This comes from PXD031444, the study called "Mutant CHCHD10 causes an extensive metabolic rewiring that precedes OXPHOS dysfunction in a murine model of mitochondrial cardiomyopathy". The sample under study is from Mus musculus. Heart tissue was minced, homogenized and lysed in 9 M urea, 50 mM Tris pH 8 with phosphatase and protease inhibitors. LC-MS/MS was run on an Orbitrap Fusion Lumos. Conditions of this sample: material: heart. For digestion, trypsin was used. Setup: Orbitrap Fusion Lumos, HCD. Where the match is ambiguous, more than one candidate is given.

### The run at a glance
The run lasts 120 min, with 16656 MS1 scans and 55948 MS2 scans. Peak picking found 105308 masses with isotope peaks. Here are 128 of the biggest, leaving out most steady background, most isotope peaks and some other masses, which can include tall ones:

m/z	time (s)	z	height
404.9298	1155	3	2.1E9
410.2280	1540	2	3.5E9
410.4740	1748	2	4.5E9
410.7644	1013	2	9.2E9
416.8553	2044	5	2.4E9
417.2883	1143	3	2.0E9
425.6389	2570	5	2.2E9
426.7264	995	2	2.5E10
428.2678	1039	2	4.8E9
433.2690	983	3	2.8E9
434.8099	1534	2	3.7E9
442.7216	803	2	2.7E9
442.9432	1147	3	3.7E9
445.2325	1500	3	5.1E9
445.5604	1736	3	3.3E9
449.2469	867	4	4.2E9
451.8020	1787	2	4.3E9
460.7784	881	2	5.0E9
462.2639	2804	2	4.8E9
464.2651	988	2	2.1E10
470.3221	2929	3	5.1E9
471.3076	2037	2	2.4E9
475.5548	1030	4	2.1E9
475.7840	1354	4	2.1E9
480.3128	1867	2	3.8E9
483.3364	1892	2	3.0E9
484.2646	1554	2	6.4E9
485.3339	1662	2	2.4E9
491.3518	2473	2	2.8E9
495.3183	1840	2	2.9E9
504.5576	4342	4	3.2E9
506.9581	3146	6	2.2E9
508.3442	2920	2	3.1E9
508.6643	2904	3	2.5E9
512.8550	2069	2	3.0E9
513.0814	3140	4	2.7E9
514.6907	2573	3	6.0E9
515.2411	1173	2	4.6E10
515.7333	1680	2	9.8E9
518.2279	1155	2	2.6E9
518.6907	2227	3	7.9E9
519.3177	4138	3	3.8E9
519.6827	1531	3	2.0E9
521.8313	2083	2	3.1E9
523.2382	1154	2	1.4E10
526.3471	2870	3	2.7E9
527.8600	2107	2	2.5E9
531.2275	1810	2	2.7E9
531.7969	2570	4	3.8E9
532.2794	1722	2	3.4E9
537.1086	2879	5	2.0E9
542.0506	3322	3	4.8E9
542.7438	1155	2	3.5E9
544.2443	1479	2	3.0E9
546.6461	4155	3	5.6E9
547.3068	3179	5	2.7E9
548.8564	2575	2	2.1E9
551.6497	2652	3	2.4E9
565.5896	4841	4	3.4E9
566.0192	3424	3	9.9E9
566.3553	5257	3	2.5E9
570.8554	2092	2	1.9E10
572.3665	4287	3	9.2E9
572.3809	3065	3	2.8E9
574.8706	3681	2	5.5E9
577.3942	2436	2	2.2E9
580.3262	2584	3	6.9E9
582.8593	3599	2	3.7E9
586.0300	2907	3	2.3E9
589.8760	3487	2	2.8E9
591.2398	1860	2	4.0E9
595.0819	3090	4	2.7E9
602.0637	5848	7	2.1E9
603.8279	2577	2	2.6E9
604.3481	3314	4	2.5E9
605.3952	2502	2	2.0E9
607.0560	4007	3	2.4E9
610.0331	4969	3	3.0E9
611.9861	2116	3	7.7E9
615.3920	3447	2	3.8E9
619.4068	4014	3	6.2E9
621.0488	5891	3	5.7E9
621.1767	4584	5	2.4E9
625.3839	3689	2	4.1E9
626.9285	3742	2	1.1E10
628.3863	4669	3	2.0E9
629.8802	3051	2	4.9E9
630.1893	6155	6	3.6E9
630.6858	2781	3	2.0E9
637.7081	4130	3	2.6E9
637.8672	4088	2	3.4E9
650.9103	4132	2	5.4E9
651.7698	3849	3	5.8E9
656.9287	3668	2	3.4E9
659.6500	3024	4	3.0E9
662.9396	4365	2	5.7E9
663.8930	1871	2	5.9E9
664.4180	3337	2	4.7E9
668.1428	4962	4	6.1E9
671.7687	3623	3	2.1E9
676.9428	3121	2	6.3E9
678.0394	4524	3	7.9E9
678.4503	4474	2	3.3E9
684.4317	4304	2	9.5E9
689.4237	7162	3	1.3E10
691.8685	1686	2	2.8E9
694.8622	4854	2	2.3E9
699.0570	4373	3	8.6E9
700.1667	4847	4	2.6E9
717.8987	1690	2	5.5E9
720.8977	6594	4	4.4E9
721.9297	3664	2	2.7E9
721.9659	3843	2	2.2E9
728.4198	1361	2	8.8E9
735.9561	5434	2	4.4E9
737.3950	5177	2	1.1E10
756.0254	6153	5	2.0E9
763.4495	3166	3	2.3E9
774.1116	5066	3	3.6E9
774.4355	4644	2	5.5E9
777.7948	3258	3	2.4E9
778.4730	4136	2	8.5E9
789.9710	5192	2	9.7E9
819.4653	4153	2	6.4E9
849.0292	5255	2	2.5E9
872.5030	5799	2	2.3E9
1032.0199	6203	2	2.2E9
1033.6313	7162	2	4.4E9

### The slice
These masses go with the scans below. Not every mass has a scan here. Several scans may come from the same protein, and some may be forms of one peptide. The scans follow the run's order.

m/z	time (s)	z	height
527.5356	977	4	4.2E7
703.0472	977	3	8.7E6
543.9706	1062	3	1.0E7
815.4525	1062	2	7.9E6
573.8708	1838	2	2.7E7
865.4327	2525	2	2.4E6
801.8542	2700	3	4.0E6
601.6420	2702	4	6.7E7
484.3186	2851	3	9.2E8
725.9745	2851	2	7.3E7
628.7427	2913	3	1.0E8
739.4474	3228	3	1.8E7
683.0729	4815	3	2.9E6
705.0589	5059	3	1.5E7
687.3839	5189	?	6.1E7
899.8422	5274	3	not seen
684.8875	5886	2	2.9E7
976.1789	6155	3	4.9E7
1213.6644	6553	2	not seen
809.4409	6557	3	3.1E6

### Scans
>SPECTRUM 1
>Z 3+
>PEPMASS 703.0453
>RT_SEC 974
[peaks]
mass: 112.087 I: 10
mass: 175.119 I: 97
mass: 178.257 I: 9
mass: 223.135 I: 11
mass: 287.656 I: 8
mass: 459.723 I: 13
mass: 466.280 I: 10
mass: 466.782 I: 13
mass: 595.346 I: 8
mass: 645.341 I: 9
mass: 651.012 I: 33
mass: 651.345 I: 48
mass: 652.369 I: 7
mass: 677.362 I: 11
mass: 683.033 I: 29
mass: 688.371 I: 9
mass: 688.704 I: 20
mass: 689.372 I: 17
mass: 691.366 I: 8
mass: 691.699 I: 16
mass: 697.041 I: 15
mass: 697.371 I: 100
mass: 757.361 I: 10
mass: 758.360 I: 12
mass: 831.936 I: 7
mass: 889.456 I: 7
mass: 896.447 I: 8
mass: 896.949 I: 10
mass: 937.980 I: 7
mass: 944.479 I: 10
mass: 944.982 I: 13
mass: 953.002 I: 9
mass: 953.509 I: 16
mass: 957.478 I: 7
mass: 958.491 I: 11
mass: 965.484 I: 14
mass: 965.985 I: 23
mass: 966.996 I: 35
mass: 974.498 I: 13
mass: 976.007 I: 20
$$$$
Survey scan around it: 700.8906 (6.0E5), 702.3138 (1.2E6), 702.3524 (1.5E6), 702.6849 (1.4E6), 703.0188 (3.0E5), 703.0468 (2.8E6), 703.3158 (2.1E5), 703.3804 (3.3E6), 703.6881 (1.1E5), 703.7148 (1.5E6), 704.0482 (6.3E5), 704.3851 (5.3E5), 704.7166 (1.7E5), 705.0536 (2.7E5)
Best match: [+304.2071]-RLQSIGTENTEENRR (prob. 0.90)
Peak identities: 112.09 imm R-NH3 | 175.12 y1 | 223.14 y3++ | 287.66 y4++ | 459.72 y7++ | 595.35 b8++ | 652.37 b9++ | 697.04 parent-H2O+++ | 697.37 parent-NH3+++ | 758.36 y13-H2O++ | 831.94 b12++ | 958.49 b14-NH3++

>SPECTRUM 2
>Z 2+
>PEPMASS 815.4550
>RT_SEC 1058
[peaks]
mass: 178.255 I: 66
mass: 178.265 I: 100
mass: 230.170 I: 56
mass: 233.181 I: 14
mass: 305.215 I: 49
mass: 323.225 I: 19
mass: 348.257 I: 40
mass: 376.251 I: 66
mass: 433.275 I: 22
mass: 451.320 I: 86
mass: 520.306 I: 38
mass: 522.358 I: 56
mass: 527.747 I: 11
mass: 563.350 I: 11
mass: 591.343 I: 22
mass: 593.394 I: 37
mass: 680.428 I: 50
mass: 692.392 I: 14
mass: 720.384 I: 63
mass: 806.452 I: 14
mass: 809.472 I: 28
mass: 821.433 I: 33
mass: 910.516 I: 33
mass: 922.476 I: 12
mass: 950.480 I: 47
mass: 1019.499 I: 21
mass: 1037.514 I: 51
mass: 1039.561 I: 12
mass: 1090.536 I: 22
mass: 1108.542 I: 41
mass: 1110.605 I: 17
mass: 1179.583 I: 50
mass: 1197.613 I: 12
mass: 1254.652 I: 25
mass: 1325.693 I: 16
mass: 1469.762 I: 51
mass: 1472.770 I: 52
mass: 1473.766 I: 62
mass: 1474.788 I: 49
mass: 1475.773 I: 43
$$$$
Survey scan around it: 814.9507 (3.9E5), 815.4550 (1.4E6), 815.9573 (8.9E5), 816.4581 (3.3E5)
Best match: [+304.2071]-AGSAETESAAK[+304.2071] (prob. 0.99)
Peak identities: 305.22 intact tag | 348.26 a1 | 376.25 b1 | 433.28 b2 | 451.32 y1 | 520.31 b3 | 522.36 y2 | 563.35 a4 | 591.34 b4 | 593.39 y3 | 680.43 y4 | 692.39 a5 | 720.38 b5 | 806.45 parent-H2O++ | 809.47 y5 | 821.43 b6 | 910.52 y6 | 922.48 a7 | 950.48 b7 | 1019.50 b8-H2O | 1037.51 b8 | 1039.56 y7 | 1090.54 b9-H2O | 1108.54 b9 | 1110.61 y8 | 1179.58 b10 | 1254.65 y10

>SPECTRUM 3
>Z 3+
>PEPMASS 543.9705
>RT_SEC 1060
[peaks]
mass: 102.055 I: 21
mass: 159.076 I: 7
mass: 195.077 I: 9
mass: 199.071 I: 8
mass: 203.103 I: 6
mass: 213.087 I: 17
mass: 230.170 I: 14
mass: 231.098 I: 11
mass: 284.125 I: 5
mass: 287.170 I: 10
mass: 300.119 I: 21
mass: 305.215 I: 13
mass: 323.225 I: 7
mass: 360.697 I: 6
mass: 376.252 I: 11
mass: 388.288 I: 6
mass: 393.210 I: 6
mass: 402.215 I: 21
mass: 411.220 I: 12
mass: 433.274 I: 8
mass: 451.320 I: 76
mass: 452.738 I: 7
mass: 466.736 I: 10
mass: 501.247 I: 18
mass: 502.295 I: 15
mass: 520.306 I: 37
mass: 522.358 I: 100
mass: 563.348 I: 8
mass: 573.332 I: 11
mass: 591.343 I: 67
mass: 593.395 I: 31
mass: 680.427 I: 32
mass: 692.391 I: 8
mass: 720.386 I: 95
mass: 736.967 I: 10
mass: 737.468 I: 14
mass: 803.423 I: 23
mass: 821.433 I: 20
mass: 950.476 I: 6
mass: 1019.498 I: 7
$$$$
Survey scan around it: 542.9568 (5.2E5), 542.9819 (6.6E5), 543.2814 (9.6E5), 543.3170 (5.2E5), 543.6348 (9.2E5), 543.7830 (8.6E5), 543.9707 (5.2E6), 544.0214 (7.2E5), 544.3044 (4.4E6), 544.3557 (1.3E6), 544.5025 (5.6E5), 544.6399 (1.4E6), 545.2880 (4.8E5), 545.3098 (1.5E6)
The same neutral mass as scan 2, in a different charge state and at about the same time. The peaks in common include scan 2's b4, b5, b6, b7, y1, y2, y3 and y4.
Best match: [+304.2071]-AGSAETESAAK[+304.2071] (prob. 0.99)
Peak identities: 102.06 imm E | 159.08 int. SA | 203.10 int. ET-CO | 213.09 int. ET-H2O | 231.10 int. ET | 305.22 intact tag | 376.25 b1 | 433.27 b2 | 451.32 y1 | 502.30 b3-H2O | 520.31 b3 | 522.36 y2 | 563.35 a4 | 573.33 b4-H2O | 591.34 b4 | 593.40 y3 | 680.43 y4 | 692.39 a5 | 720.39 b5 | 803.42 b6-H2O | 821.43 b6 | 950.48 b7 | 1019.50 b8-H2O

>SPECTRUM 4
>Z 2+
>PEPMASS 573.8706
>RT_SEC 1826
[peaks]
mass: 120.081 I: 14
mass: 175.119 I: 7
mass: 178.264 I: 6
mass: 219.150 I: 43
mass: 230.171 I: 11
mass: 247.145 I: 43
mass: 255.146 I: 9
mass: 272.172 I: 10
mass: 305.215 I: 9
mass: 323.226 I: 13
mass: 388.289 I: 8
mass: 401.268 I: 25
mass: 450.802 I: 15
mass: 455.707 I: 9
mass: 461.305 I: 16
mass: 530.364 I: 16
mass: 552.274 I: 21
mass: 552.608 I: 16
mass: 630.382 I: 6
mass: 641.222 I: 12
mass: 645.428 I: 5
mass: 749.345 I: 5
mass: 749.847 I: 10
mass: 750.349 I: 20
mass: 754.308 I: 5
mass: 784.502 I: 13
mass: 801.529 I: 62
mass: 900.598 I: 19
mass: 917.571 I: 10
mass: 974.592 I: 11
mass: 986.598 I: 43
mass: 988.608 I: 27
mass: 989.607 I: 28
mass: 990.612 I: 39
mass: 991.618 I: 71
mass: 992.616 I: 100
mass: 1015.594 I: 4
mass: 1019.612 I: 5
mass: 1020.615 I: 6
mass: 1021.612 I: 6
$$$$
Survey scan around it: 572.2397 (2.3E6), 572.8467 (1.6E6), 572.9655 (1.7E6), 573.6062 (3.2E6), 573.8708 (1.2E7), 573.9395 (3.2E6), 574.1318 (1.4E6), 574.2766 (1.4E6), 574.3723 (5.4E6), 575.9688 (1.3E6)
Best match: FVVPK[+304.2071]PR (prob. 0.90)
Peak identities: 120.08 imm F | 175.12 y1 | 219.15 a2 | 247.15 b2 | 255.15 y2-NH3 | 272.17 y2 | 305.22 intact tag | 401.27 y4++ | 450.80 y5++ | 784.50 y4-NH3 | 801.53 y4 | 900.60 y5

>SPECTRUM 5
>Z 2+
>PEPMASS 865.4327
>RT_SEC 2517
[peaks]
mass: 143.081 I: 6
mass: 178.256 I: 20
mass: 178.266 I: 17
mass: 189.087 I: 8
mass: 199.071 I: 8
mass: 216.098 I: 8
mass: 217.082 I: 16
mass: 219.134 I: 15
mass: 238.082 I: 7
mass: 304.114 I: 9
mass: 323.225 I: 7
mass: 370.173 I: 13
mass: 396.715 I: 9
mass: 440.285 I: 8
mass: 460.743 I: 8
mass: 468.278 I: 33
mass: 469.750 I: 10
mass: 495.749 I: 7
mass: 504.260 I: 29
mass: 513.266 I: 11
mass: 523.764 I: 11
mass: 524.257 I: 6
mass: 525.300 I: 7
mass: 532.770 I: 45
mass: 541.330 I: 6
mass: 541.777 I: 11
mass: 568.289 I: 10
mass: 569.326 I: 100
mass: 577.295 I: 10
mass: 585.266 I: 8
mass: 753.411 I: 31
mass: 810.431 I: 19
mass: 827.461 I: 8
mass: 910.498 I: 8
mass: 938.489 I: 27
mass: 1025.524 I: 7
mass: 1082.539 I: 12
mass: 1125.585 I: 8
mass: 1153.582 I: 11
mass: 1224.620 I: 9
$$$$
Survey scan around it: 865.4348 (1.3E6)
Best match: [+304.2071]-YTPSGQSGAAASESL (prob. 0.99)
Peak identities: 143.08 int. AA | 189.09 int. SE-CO | 199.07 int. SE-H2O | 216.10 int. QS | 217.08 int. SE | 219.13 y2 | 304.11 int. SES | 370.17 int. PSGQ | 440.29 a1 | 468.28 b1 | 541.33 a2 | 569.33 b2 | 753.41 b4 | 810.43 b5 | 910.50 a6 | 938.49 b6 | 1025.52 b7 | 1082.54 b8 | 1125.59 a9 | 1153.58 b9 | 1224.62 b10

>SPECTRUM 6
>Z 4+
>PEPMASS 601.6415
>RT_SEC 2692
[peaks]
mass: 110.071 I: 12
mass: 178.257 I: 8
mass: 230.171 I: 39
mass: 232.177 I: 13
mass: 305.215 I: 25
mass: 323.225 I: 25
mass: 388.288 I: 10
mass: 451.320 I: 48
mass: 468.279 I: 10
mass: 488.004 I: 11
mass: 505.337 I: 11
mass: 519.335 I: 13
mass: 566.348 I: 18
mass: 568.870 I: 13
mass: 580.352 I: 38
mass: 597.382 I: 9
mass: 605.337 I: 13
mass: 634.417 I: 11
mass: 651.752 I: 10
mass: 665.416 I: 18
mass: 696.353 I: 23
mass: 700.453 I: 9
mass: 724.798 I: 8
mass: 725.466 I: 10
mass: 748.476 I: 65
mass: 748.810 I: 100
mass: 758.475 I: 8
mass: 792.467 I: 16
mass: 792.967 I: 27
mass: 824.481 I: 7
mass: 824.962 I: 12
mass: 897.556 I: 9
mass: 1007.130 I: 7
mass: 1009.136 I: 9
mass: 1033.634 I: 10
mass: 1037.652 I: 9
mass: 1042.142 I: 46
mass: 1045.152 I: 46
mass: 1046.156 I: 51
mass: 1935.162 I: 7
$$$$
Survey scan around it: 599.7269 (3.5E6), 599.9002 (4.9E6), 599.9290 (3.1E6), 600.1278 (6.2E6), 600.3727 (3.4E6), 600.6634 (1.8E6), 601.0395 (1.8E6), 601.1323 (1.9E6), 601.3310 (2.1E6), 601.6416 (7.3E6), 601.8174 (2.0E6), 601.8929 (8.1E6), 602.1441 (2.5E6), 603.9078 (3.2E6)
Best match: [+304.2071]-SK[+304.2071]GGVVGIK[+304.2071]VDK[+304.2071] (prob. 0.99)
Peak identities: 305.22 intact tag | 451.32 y1 | 519.34 b5++ | 566.35 y2 | 568.87 b6++ | 597.38 b7++ | 634.42 y6++ | 651.75 b11+++ | 665.42 y3 | 1037.65 b5

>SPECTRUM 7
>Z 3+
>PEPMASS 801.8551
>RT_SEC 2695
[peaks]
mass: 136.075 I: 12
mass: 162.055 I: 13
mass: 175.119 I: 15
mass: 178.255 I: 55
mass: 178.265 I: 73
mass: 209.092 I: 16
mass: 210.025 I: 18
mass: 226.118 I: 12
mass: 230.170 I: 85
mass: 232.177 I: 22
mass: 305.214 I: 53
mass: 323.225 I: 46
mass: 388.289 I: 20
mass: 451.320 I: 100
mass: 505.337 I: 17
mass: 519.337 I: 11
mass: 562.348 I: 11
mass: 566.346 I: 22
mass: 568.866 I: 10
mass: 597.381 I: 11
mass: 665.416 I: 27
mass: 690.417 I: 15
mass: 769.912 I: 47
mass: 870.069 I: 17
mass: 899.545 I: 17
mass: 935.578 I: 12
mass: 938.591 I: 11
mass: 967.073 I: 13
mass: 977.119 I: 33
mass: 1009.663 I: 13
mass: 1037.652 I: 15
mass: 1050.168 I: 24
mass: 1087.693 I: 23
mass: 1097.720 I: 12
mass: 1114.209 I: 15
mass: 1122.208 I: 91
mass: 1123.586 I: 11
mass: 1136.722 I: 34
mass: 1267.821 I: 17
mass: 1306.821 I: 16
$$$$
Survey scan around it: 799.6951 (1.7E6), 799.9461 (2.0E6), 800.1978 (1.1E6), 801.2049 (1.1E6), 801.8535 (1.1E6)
Same neutral mass as scan 6, at another charge and at about the same time. The peaks in common include that scan's b5, b5++, b6++, b7++, y1, y2 and y3.
Best match: [+304.2071]-SK[+304.2071]GGVVGIK[+304.2071]VDK[+304.2071] (prob. 0.99)
Peak identities: 305.21 intact tag | 451.32 y1 | 519.34 b5++ | 566.35 y2 | 568.87 b6++ | 597.38 b7++ | 665.42 y3 | 870.07 b9++ | 938.59 b4 | 977.12 b11++ | 1009.66 a5 | 1037.65 b5 | 1097.72 y4 | 1136.72 b6 | 1267.82 y6 | 1306.82 b8

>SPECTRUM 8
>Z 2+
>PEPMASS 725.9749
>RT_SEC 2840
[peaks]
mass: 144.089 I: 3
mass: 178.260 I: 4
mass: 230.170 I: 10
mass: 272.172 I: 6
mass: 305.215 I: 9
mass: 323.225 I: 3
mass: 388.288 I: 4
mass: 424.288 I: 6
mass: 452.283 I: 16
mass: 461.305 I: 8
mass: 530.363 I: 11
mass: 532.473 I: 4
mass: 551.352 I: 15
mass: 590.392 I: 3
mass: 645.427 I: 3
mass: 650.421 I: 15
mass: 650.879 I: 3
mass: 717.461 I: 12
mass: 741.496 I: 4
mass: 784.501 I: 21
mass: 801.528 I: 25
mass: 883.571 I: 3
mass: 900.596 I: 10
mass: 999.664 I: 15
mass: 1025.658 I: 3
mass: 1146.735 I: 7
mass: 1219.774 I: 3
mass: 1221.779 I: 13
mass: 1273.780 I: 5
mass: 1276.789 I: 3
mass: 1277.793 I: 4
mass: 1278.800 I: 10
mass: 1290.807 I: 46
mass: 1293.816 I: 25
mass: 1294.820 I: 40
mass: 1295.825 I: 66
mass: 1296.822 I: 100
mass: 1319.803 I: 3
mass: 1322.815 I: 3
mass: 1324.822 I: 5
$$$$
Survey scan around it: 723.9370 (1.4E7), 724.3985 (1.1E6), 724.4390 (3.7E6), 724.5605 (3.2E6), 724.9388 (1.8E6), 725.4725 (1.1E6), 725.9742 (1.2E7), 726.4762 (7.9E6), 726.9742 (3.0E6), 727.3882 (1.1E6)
Compared with scan 4, the neutral mass is about 304.21 Da heavier. The peaks in common include scan 4's y2, y4 and y5. Shifted by that mass: that scan's b2 to 551.35.
Best match: [+304.2071]-FVVPK[+304.2071]PR (prob. 0.99)
Peak identities: 272.17 y2 | 305.22 intact tag | 424.29 a1 | 452.28 b1 | 551.35 b2 | 590.39 b5++ | 650.42 b3 | 717.46 parent-NH3++ | 784.50 y4-NH3 | 801.53 y4 | 883.57 y5-NH3 | 900.60 y5 | 999.66 y6

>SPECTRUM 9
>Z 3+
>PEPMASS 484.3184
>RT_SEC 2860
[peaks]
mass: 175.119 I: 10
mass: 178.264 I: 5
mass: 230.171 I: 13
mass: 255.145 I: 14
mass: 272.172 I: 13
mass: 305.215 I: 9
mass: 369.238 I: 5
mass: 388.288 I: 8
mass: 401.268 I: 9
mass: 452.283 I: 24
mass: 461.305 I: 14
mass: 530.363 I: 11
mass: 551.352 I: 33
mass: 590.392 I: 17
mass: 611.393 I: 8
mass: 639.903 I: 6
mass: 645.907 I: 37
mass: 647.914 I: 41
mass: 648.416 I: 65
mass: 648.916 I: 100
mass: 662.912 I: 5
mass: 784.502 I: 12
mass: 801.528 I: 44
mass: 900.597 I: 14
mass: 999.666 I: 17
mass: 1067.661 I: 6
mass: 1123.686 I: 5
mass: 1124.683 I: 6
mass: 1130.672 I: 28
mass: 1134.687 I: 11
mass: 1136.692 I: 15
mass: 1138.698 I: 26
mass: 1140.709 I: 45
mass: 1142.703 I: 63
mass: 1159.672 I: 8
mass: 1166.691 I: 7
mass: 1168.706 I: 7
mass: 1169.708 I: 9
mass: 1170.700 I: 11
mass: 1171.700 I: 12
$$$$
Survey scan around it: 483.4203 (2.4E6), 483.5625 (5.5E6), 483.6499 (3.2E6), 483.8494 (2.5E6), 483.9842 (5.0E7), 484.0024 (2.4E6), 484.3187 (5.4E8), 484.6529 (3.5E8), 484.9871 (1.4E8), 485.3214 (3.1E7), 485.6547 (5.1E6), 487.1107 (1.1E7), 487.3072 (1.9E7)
The same neutral mass as scan 8, in a different charge state and at about the same time. The peaks in common include that scan's b1, b2, b5++, y2, y4, y5 and y6.
Best match: [+304.2071]-FVVPK[+304.2071]PR (prob. 0.99)
Peak identities: 175.12 y1 | 255.15 y2-NH3 | 272.17 y2 | 305.22 intact tag | 401.27 y4++ | 452.28 b1 | 551.35 b2 | 590.39 b5++ | 784.50 y4-NH3 | 801.53 y4 | 900.60 y5 | 999.67 y6

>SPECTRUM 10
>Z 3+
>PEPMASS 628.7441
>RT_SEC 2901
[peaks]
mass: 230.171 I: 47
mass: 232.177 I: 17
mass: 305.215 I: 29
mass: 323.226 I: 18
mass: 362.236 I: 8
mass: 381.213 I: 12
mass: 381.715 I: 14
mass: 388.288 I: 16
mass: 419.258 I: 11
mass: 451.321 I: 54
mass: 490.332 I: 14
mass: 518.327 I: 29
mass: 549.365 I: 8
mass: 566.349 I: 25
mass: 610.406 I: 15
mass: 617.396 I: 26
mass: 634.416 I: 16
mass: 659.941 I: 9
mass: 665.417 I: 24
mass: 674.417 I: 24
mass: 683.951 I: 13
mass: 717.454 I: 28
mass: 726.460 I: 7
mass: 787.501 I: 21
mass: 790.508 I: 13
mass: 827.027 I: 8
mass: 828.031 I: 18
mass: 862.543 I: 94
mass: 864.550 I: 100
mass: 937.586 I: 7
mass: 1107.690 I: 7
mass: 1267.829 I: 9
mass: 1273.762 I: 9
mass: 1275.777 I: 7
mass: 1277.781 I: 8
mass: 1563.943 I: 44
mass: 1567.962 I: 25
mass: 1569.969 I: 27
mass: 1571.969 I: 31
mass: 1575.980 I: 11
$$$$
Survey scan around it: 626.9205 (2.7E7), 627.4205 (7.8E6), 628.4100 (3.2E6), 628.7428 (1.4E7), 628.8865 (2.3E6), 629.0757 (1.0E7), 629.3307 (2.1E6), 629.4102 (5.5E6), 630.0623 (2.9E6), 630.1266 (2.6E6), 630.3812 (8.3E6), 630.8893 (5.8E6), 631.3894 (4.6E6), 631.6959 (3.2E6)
Relative to scan 6, this peptide measures about 519.33 Da lighter. The peaks in common include that scan's y1, y2, y3 and y6++. Moved by the same mass: that scan's b5 to 518.33 (b3 here).
Best match: [+304.2071]-GGVVGIK[+304.2071]VDK[+304.2071] (prob. 0.99)
Peak identities: 305.22 intact tag | 362.24 b1 | 419.26 b2 | 451.32 y1 | 490.33 a3 | 518.33 b3 | 549.37 y4++ | 566.35 y2 | 610.41 b7++ | 617.40 b4 | 634.42 y6++ | 659.94 b8++ | 665.42 y3 | 674.42 b5 | 683.95 y7++ | 717.45 b9++ | 787.50 b6 | 1267.83 y6

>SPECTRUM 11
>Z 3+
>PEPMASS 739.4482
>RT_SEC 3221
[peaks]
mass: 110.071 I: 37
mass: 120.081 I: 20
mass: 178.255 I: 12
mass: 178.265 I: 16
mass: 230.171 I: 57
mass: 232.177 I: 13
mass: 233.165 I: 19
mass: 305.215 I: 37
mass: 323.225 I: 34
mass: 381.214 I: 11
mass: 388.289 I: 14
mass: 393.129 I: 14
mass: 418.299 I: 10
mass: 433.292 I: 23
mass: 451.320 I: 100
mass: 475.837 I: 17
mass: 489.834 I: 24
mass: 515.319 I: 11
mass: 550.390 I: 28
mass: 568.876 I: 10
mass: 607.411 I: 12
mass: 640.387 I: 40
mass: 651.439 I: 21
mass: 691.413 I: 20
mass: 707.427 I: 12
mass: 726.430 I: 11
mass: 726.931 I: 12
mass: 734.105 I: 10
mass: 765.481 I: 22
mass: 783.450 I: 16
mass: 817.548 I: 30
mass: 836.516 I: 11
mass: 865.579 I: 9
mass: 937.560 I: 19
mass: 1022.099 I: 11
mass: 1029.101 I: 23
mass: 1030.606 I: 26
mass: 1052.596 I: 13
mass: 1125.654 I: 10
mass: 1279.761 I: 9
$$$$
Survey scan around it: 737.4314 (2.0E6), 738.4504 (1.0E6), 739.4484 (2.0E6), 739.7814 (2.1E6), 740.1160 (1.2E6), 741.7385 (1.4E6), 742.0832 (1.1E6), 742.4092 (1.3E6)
Best match: [+304.2071]-K[+304.2071]QLWDTANTVK[+304.2071] (prob. 0.99)
Peak identities: 305.22 intact tag | 433.29 b2++ | 451.32 y1 | 489.83 b3++ | 550.39 y2 | 640.39 b5++ | 651.44 y3 | 726.43 b7++ | 726.93 b7++ 13C | 765.48 y4 | 783.45 b8++ | 836.52 y5 | 865.58 b2 | 937.56 y6 | 1052.60 y7 | 1279.76 b5

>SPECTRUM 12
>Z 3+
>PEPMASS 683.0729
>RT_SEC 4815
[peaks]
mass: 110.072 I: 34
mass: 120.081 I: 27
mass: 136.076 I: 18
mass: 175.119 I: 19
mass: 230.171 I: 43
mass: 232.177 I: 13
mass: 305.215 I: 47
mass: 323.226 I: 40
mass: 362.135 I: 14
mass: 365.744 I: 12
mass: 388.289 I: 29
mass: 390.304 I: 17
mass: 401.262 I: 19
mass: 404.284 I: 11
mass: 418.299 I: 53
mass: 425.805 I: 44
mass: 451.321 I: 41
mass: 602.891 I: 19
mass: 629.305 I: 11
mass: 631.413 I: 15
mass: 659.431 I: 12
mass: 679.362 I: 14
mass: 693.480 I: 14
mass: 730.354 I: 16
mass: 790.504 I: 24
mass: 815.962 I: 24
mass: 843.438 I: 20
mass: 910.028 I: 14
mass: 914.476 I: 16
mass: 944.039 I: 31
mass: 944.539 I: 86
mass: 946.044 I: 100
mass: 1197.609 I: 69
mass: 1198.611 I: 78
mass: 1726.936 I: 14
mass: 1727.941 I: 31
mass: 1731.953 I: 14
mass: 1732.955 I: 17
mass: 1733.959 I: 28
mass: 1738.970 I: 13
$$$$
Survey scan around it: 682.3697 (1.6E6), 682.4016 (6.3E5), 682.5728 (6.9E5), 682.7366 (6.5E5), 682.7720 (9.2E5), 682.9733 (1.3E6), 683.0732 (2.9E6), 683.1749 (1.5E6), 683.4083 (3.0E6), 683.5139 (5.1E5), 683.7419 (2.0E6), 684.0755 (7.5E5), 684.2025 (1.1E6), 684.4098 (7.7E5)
Best match: [+304.2071]-LK[+304.2071]PWALTFSYGR (prob. 0.99)
Peak identities: 120.08 imm F | 136.08 imm Y | 175.12 y1 | 305.22 intact tag | 390.30 a1 | 418.30 b1 | 425.81 b2++ | 602.89 b5++ | 629.31 y5 | 659.43 b6++ | 730.35 y6 | 843.44 y7 | 914.48 y8 | 1197.61 y10 | 1198.61 y10 13C

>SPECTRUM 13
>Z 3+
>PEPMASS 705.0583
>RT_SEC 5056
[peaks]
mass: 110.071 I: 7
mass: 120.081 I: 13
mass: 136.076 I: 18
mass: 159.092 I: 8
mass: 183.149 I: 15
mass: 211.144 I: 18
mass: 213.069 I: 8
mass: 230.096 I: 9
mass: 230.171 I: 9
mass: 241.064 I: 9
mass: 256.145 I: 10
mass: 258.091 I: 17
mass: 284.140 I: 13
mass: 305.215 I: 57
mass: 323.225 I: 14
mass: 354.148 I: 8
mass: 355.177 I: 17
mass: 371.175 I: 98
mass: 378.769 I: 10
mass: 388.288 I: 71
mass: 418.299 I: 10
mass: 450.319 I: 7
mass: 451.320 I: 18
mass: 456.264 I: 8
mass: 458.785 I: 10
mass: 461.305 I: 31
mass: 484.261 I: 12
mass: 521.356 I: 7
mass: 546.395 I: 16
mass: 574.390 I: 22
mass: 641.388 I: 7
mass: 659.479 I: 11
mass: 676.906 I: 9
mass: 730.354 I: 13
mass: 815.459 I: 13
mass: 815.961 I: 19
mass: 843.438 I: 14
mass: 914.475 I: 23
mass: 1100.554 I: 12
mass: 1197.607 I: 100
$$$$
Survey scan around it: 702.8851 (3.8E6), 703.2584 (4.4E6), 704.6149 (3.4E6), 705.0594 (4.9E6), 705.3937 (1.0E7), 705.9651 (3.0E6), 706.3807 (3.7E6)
Against scan 12, the neutral mass is about 65.96 Da heavier. Recurring here: that scan's y6, y7, y8 and y10. Shifted by that mass, divided by the ion's charge: that scan's b1 to 484.26 (b4 here), b2++ to 458.79 (b5++ here).
Best match: C[+57.0215]PLLK[+304.2071]PWALTFSYGR (prob. 0.99)
Peak identities: 120.08 imm F | 136.08 imm Y | 159.09 imm W | 183.15 int. PL-CO | 211.14 int. PL | 230.10 a2 | 256.15 int. PW-CO | 258.09 b2 | 284.14 int. PW | 305.22 intact tag | 355.18 int. PWA | 371.18 b3 | 456.26 a4 | 458.79 b5++ | 484.26 b4 | 546.40 int. LK[+304.2071] | 659.48 int. LLK[+304.2071] | 730.35 y6 | 815.46 y11++ | 815.96 y11++ 13C | 843.44 y7 | 914.48 y8 | 1100.55 y9 | 1197.61 y10

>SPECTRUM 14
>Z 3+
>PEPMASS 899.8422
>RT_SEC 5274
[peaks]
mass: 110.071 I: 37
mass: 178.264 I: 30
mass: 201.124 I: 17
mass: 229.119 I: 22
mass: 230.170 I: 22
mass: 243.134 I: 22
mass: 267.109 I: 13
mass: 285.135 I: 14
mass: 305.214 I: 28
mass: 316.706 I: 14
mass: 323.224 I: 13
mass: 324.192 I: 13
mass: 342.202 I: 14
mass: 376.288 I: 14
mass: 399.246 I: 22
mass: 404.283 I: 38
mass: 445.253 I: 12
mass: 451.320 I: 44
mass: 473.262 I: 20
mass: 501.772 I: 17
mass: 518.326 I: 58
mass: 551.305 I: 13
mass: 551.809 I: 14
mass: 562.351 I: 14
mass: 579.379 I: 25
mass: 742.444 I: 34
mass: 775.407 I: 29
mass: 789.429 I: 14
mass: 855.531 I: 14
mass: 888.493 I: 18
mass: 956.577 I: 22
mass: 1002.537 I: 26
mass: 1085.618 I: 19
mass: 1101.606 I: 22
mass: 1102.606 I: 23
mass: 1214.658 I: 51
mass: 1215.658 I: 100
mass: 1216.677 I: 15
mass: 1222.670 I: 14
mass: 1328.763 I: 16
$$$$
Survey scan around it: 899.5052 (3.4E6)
Best match: [+304.2071]-VNPC[+57.0215]IGGVILFHETLYQK[+304.2071] with an M+1 precursor (prob. 0.90)
Peak identities: 110.07 imm H | 267.11 int. HE | 285.14 int. FH | 305.21 intact tag | 376.29 a1 | 404.28 b1 | 451.32 y1 | 518.33 b2 | 562.35 y2-NH3 | 579.38 y2 | 742.44 y3 | 775.41 b4 | 855.53 y4 | 888.49 b5 | 956.58 y5 | 1002.54 b7 | 1085.62 y6 | 1101.61 b8 | 1102.61 b8 13C | 1222.67 y7

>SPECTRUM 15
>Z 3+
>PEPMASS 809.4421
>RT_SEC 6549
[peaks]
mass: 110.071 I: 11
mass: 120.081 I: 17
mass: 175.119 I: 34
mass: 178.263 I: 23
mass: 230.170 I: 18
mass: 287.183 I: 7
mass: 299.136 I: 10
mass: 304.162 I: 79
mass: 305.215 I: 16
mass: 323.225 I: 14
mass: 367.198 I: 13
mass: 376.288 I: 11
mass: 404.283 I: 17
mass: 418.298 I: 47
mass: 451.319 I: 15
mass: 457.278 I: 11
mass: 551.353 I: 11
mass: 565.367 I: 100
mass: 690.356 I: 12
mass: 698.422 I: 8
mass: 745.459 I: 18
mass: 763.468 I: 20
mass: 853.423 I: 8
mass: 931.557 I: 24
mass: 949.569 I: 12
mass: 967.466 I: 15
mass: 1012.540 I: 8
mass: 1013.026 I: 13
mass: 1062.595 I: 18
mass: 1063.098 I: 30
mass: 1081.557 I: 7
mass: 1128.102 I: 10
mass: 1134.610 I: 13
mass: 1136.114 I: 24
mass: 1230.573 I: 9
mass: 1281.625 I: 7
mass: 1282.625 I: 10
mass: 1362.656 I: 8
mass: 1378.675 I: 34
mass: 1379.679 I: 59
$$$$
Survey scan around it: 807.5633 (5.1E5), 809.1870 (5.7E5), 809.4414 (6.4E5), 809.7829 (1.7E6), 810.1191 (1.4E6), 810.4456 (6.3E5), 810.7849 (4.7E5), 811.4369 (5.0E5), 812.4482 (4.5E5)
Best match: [+304.2071]-LFPTVSVPSNLNYSEWLR (prob. 0.99)
Peak identities: 120.08 imm F | 175.12 y1 | 299.14 int. PSN | 305.22 intact tag | 418.30 b1 | 565.37 b2 | 690.36 y5 | 745.46 b4-H2O | 763.47 b4 | 853.42 y6 | 931.56 b6-H2O | 949.57 b6 | 967.47 y7 | 1281.63 y10 | 1282.63 y10 13C | 1378.68 y11

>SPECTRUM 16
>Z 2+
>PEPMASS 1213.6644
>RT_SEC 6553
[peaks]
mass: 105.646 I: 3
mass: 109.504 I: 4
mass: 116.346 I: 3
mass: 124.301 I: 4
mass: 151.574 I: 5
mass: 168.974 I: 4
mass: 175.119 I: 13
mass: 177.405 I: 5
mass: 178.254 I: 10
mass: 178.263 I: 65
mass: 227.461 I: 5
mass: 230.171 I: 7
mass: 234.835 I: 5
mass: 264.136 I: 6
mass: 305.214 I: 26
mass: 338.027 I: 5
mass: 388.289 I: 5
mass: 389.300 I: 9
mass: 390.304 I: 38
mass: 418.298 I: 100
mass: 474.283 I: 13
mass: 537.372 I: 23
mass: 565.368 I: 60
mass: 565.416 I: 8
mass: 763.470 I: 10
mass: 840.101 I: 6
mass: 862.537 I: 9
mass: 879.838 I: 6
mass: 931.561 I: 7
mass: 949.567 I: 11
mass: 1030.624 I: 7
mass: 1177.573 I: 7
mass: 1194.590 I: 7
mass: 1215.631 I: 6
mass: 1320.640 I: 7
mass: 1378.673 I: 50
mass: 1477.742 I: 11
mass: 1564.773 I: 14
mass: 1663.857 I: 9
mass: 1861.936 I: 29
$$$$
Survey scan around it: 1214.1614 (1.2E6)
Same neutral mass as scan 15, at another charge and at about the same time. Recurring here: scan 15's b1, b2, b4, b6, y1 and y11.
Best match: [+304.2071]-LFPTVSVPSNLNYSEWLR (prob. 0.90)
Peak identities: 175.12 y1 | 305.21 intact tag | 390.30 a1 | 418.30 b1 | 474.28 y3 | 537.37 a2 | 565.37 b2 | 763.47 b4 | 862.54 b5 | 931.56 b6-H2O | 949.57 b6 | 1030.62 b7-H2O | 1177.57 y9-NH3 | 1194.59 y9 | 1378.67 y11 | 1477.74 y12 | 1564.77 y13 | 1663.86 y14 | 1861.94 y16

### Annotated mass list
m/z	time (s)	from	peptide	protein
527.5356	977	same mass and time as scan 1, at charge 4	[+304.2071]-RLQSIGTENTEENRR	Aldoa
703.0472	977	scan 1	[+304.2071]-RLQSIGTENTEENRR	Aldoa
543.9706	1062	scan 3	[+304.2071]-AGSAETESAAK[+304.2071]	Gap43
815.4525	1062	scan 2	[+304.2071]-AGSAETESAAK[+304.2071]	Gap43
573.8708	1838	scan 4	FVVPK[+304.2071]PR	Slc25a3
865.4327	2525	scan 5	[+304.2071]-YTPSGQSGAAASESL	Aldoa
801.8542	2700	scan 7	[+304.2071]-SK[+304.2071]GGVVGIK[+304.2071]VDK[+304.2071]	Aldoa
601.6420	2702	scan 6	[+304.2071]-SK[+304.2071]GGVVGIK[+304.2071]VDK[+304.2071]	Aldoa
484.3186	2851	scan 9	[+304.2071]-FVVPK[+304.2071]PR	Slc25a3
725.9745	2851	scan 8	[+304.2071]-FVVPK[+304.2071]PR	Slc25a3
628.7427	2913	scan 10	[+304.2071]-GGVVGIK[+304.2071]VDK[+304.2071]	Aldoa
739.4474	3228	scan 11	[+304.2071]-K[+304.2071]QLWDTANTVK[+304.2071]	Gys1
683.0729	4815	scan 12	[+304.2071]-LK[+304.2071]PWALTFSYGR	Aldoa
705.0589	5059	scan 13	C[+57.0215]PLLK[+304.2071]PWALTFSYGR	Aldoa
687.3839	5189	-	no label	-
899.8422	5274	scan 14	[+304.2071]-VNPC[+57.0215]IGGVILFHETLYQK[+304.2071] with an M+1 precursor	Aldoa
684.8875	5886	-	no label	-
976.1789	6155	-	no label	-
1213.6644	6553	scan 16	[+304.2071]-LFPTVSVPSNLNYSEWLR	Ktn1
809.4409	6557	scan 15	[+304.2071]-LFPTVSVPSNLNYSEWLR	Ktn1

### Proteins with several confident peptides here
- Scans 1, 5, 6, 7, 10, 12, 13 and 14: 7 peptides of Fructose-bisphosphate aldolase A (Aldoa, P05064). These scans cover residues 43-57, 70-87, 100-111, 290-304 and 343-357 of its 364 residues.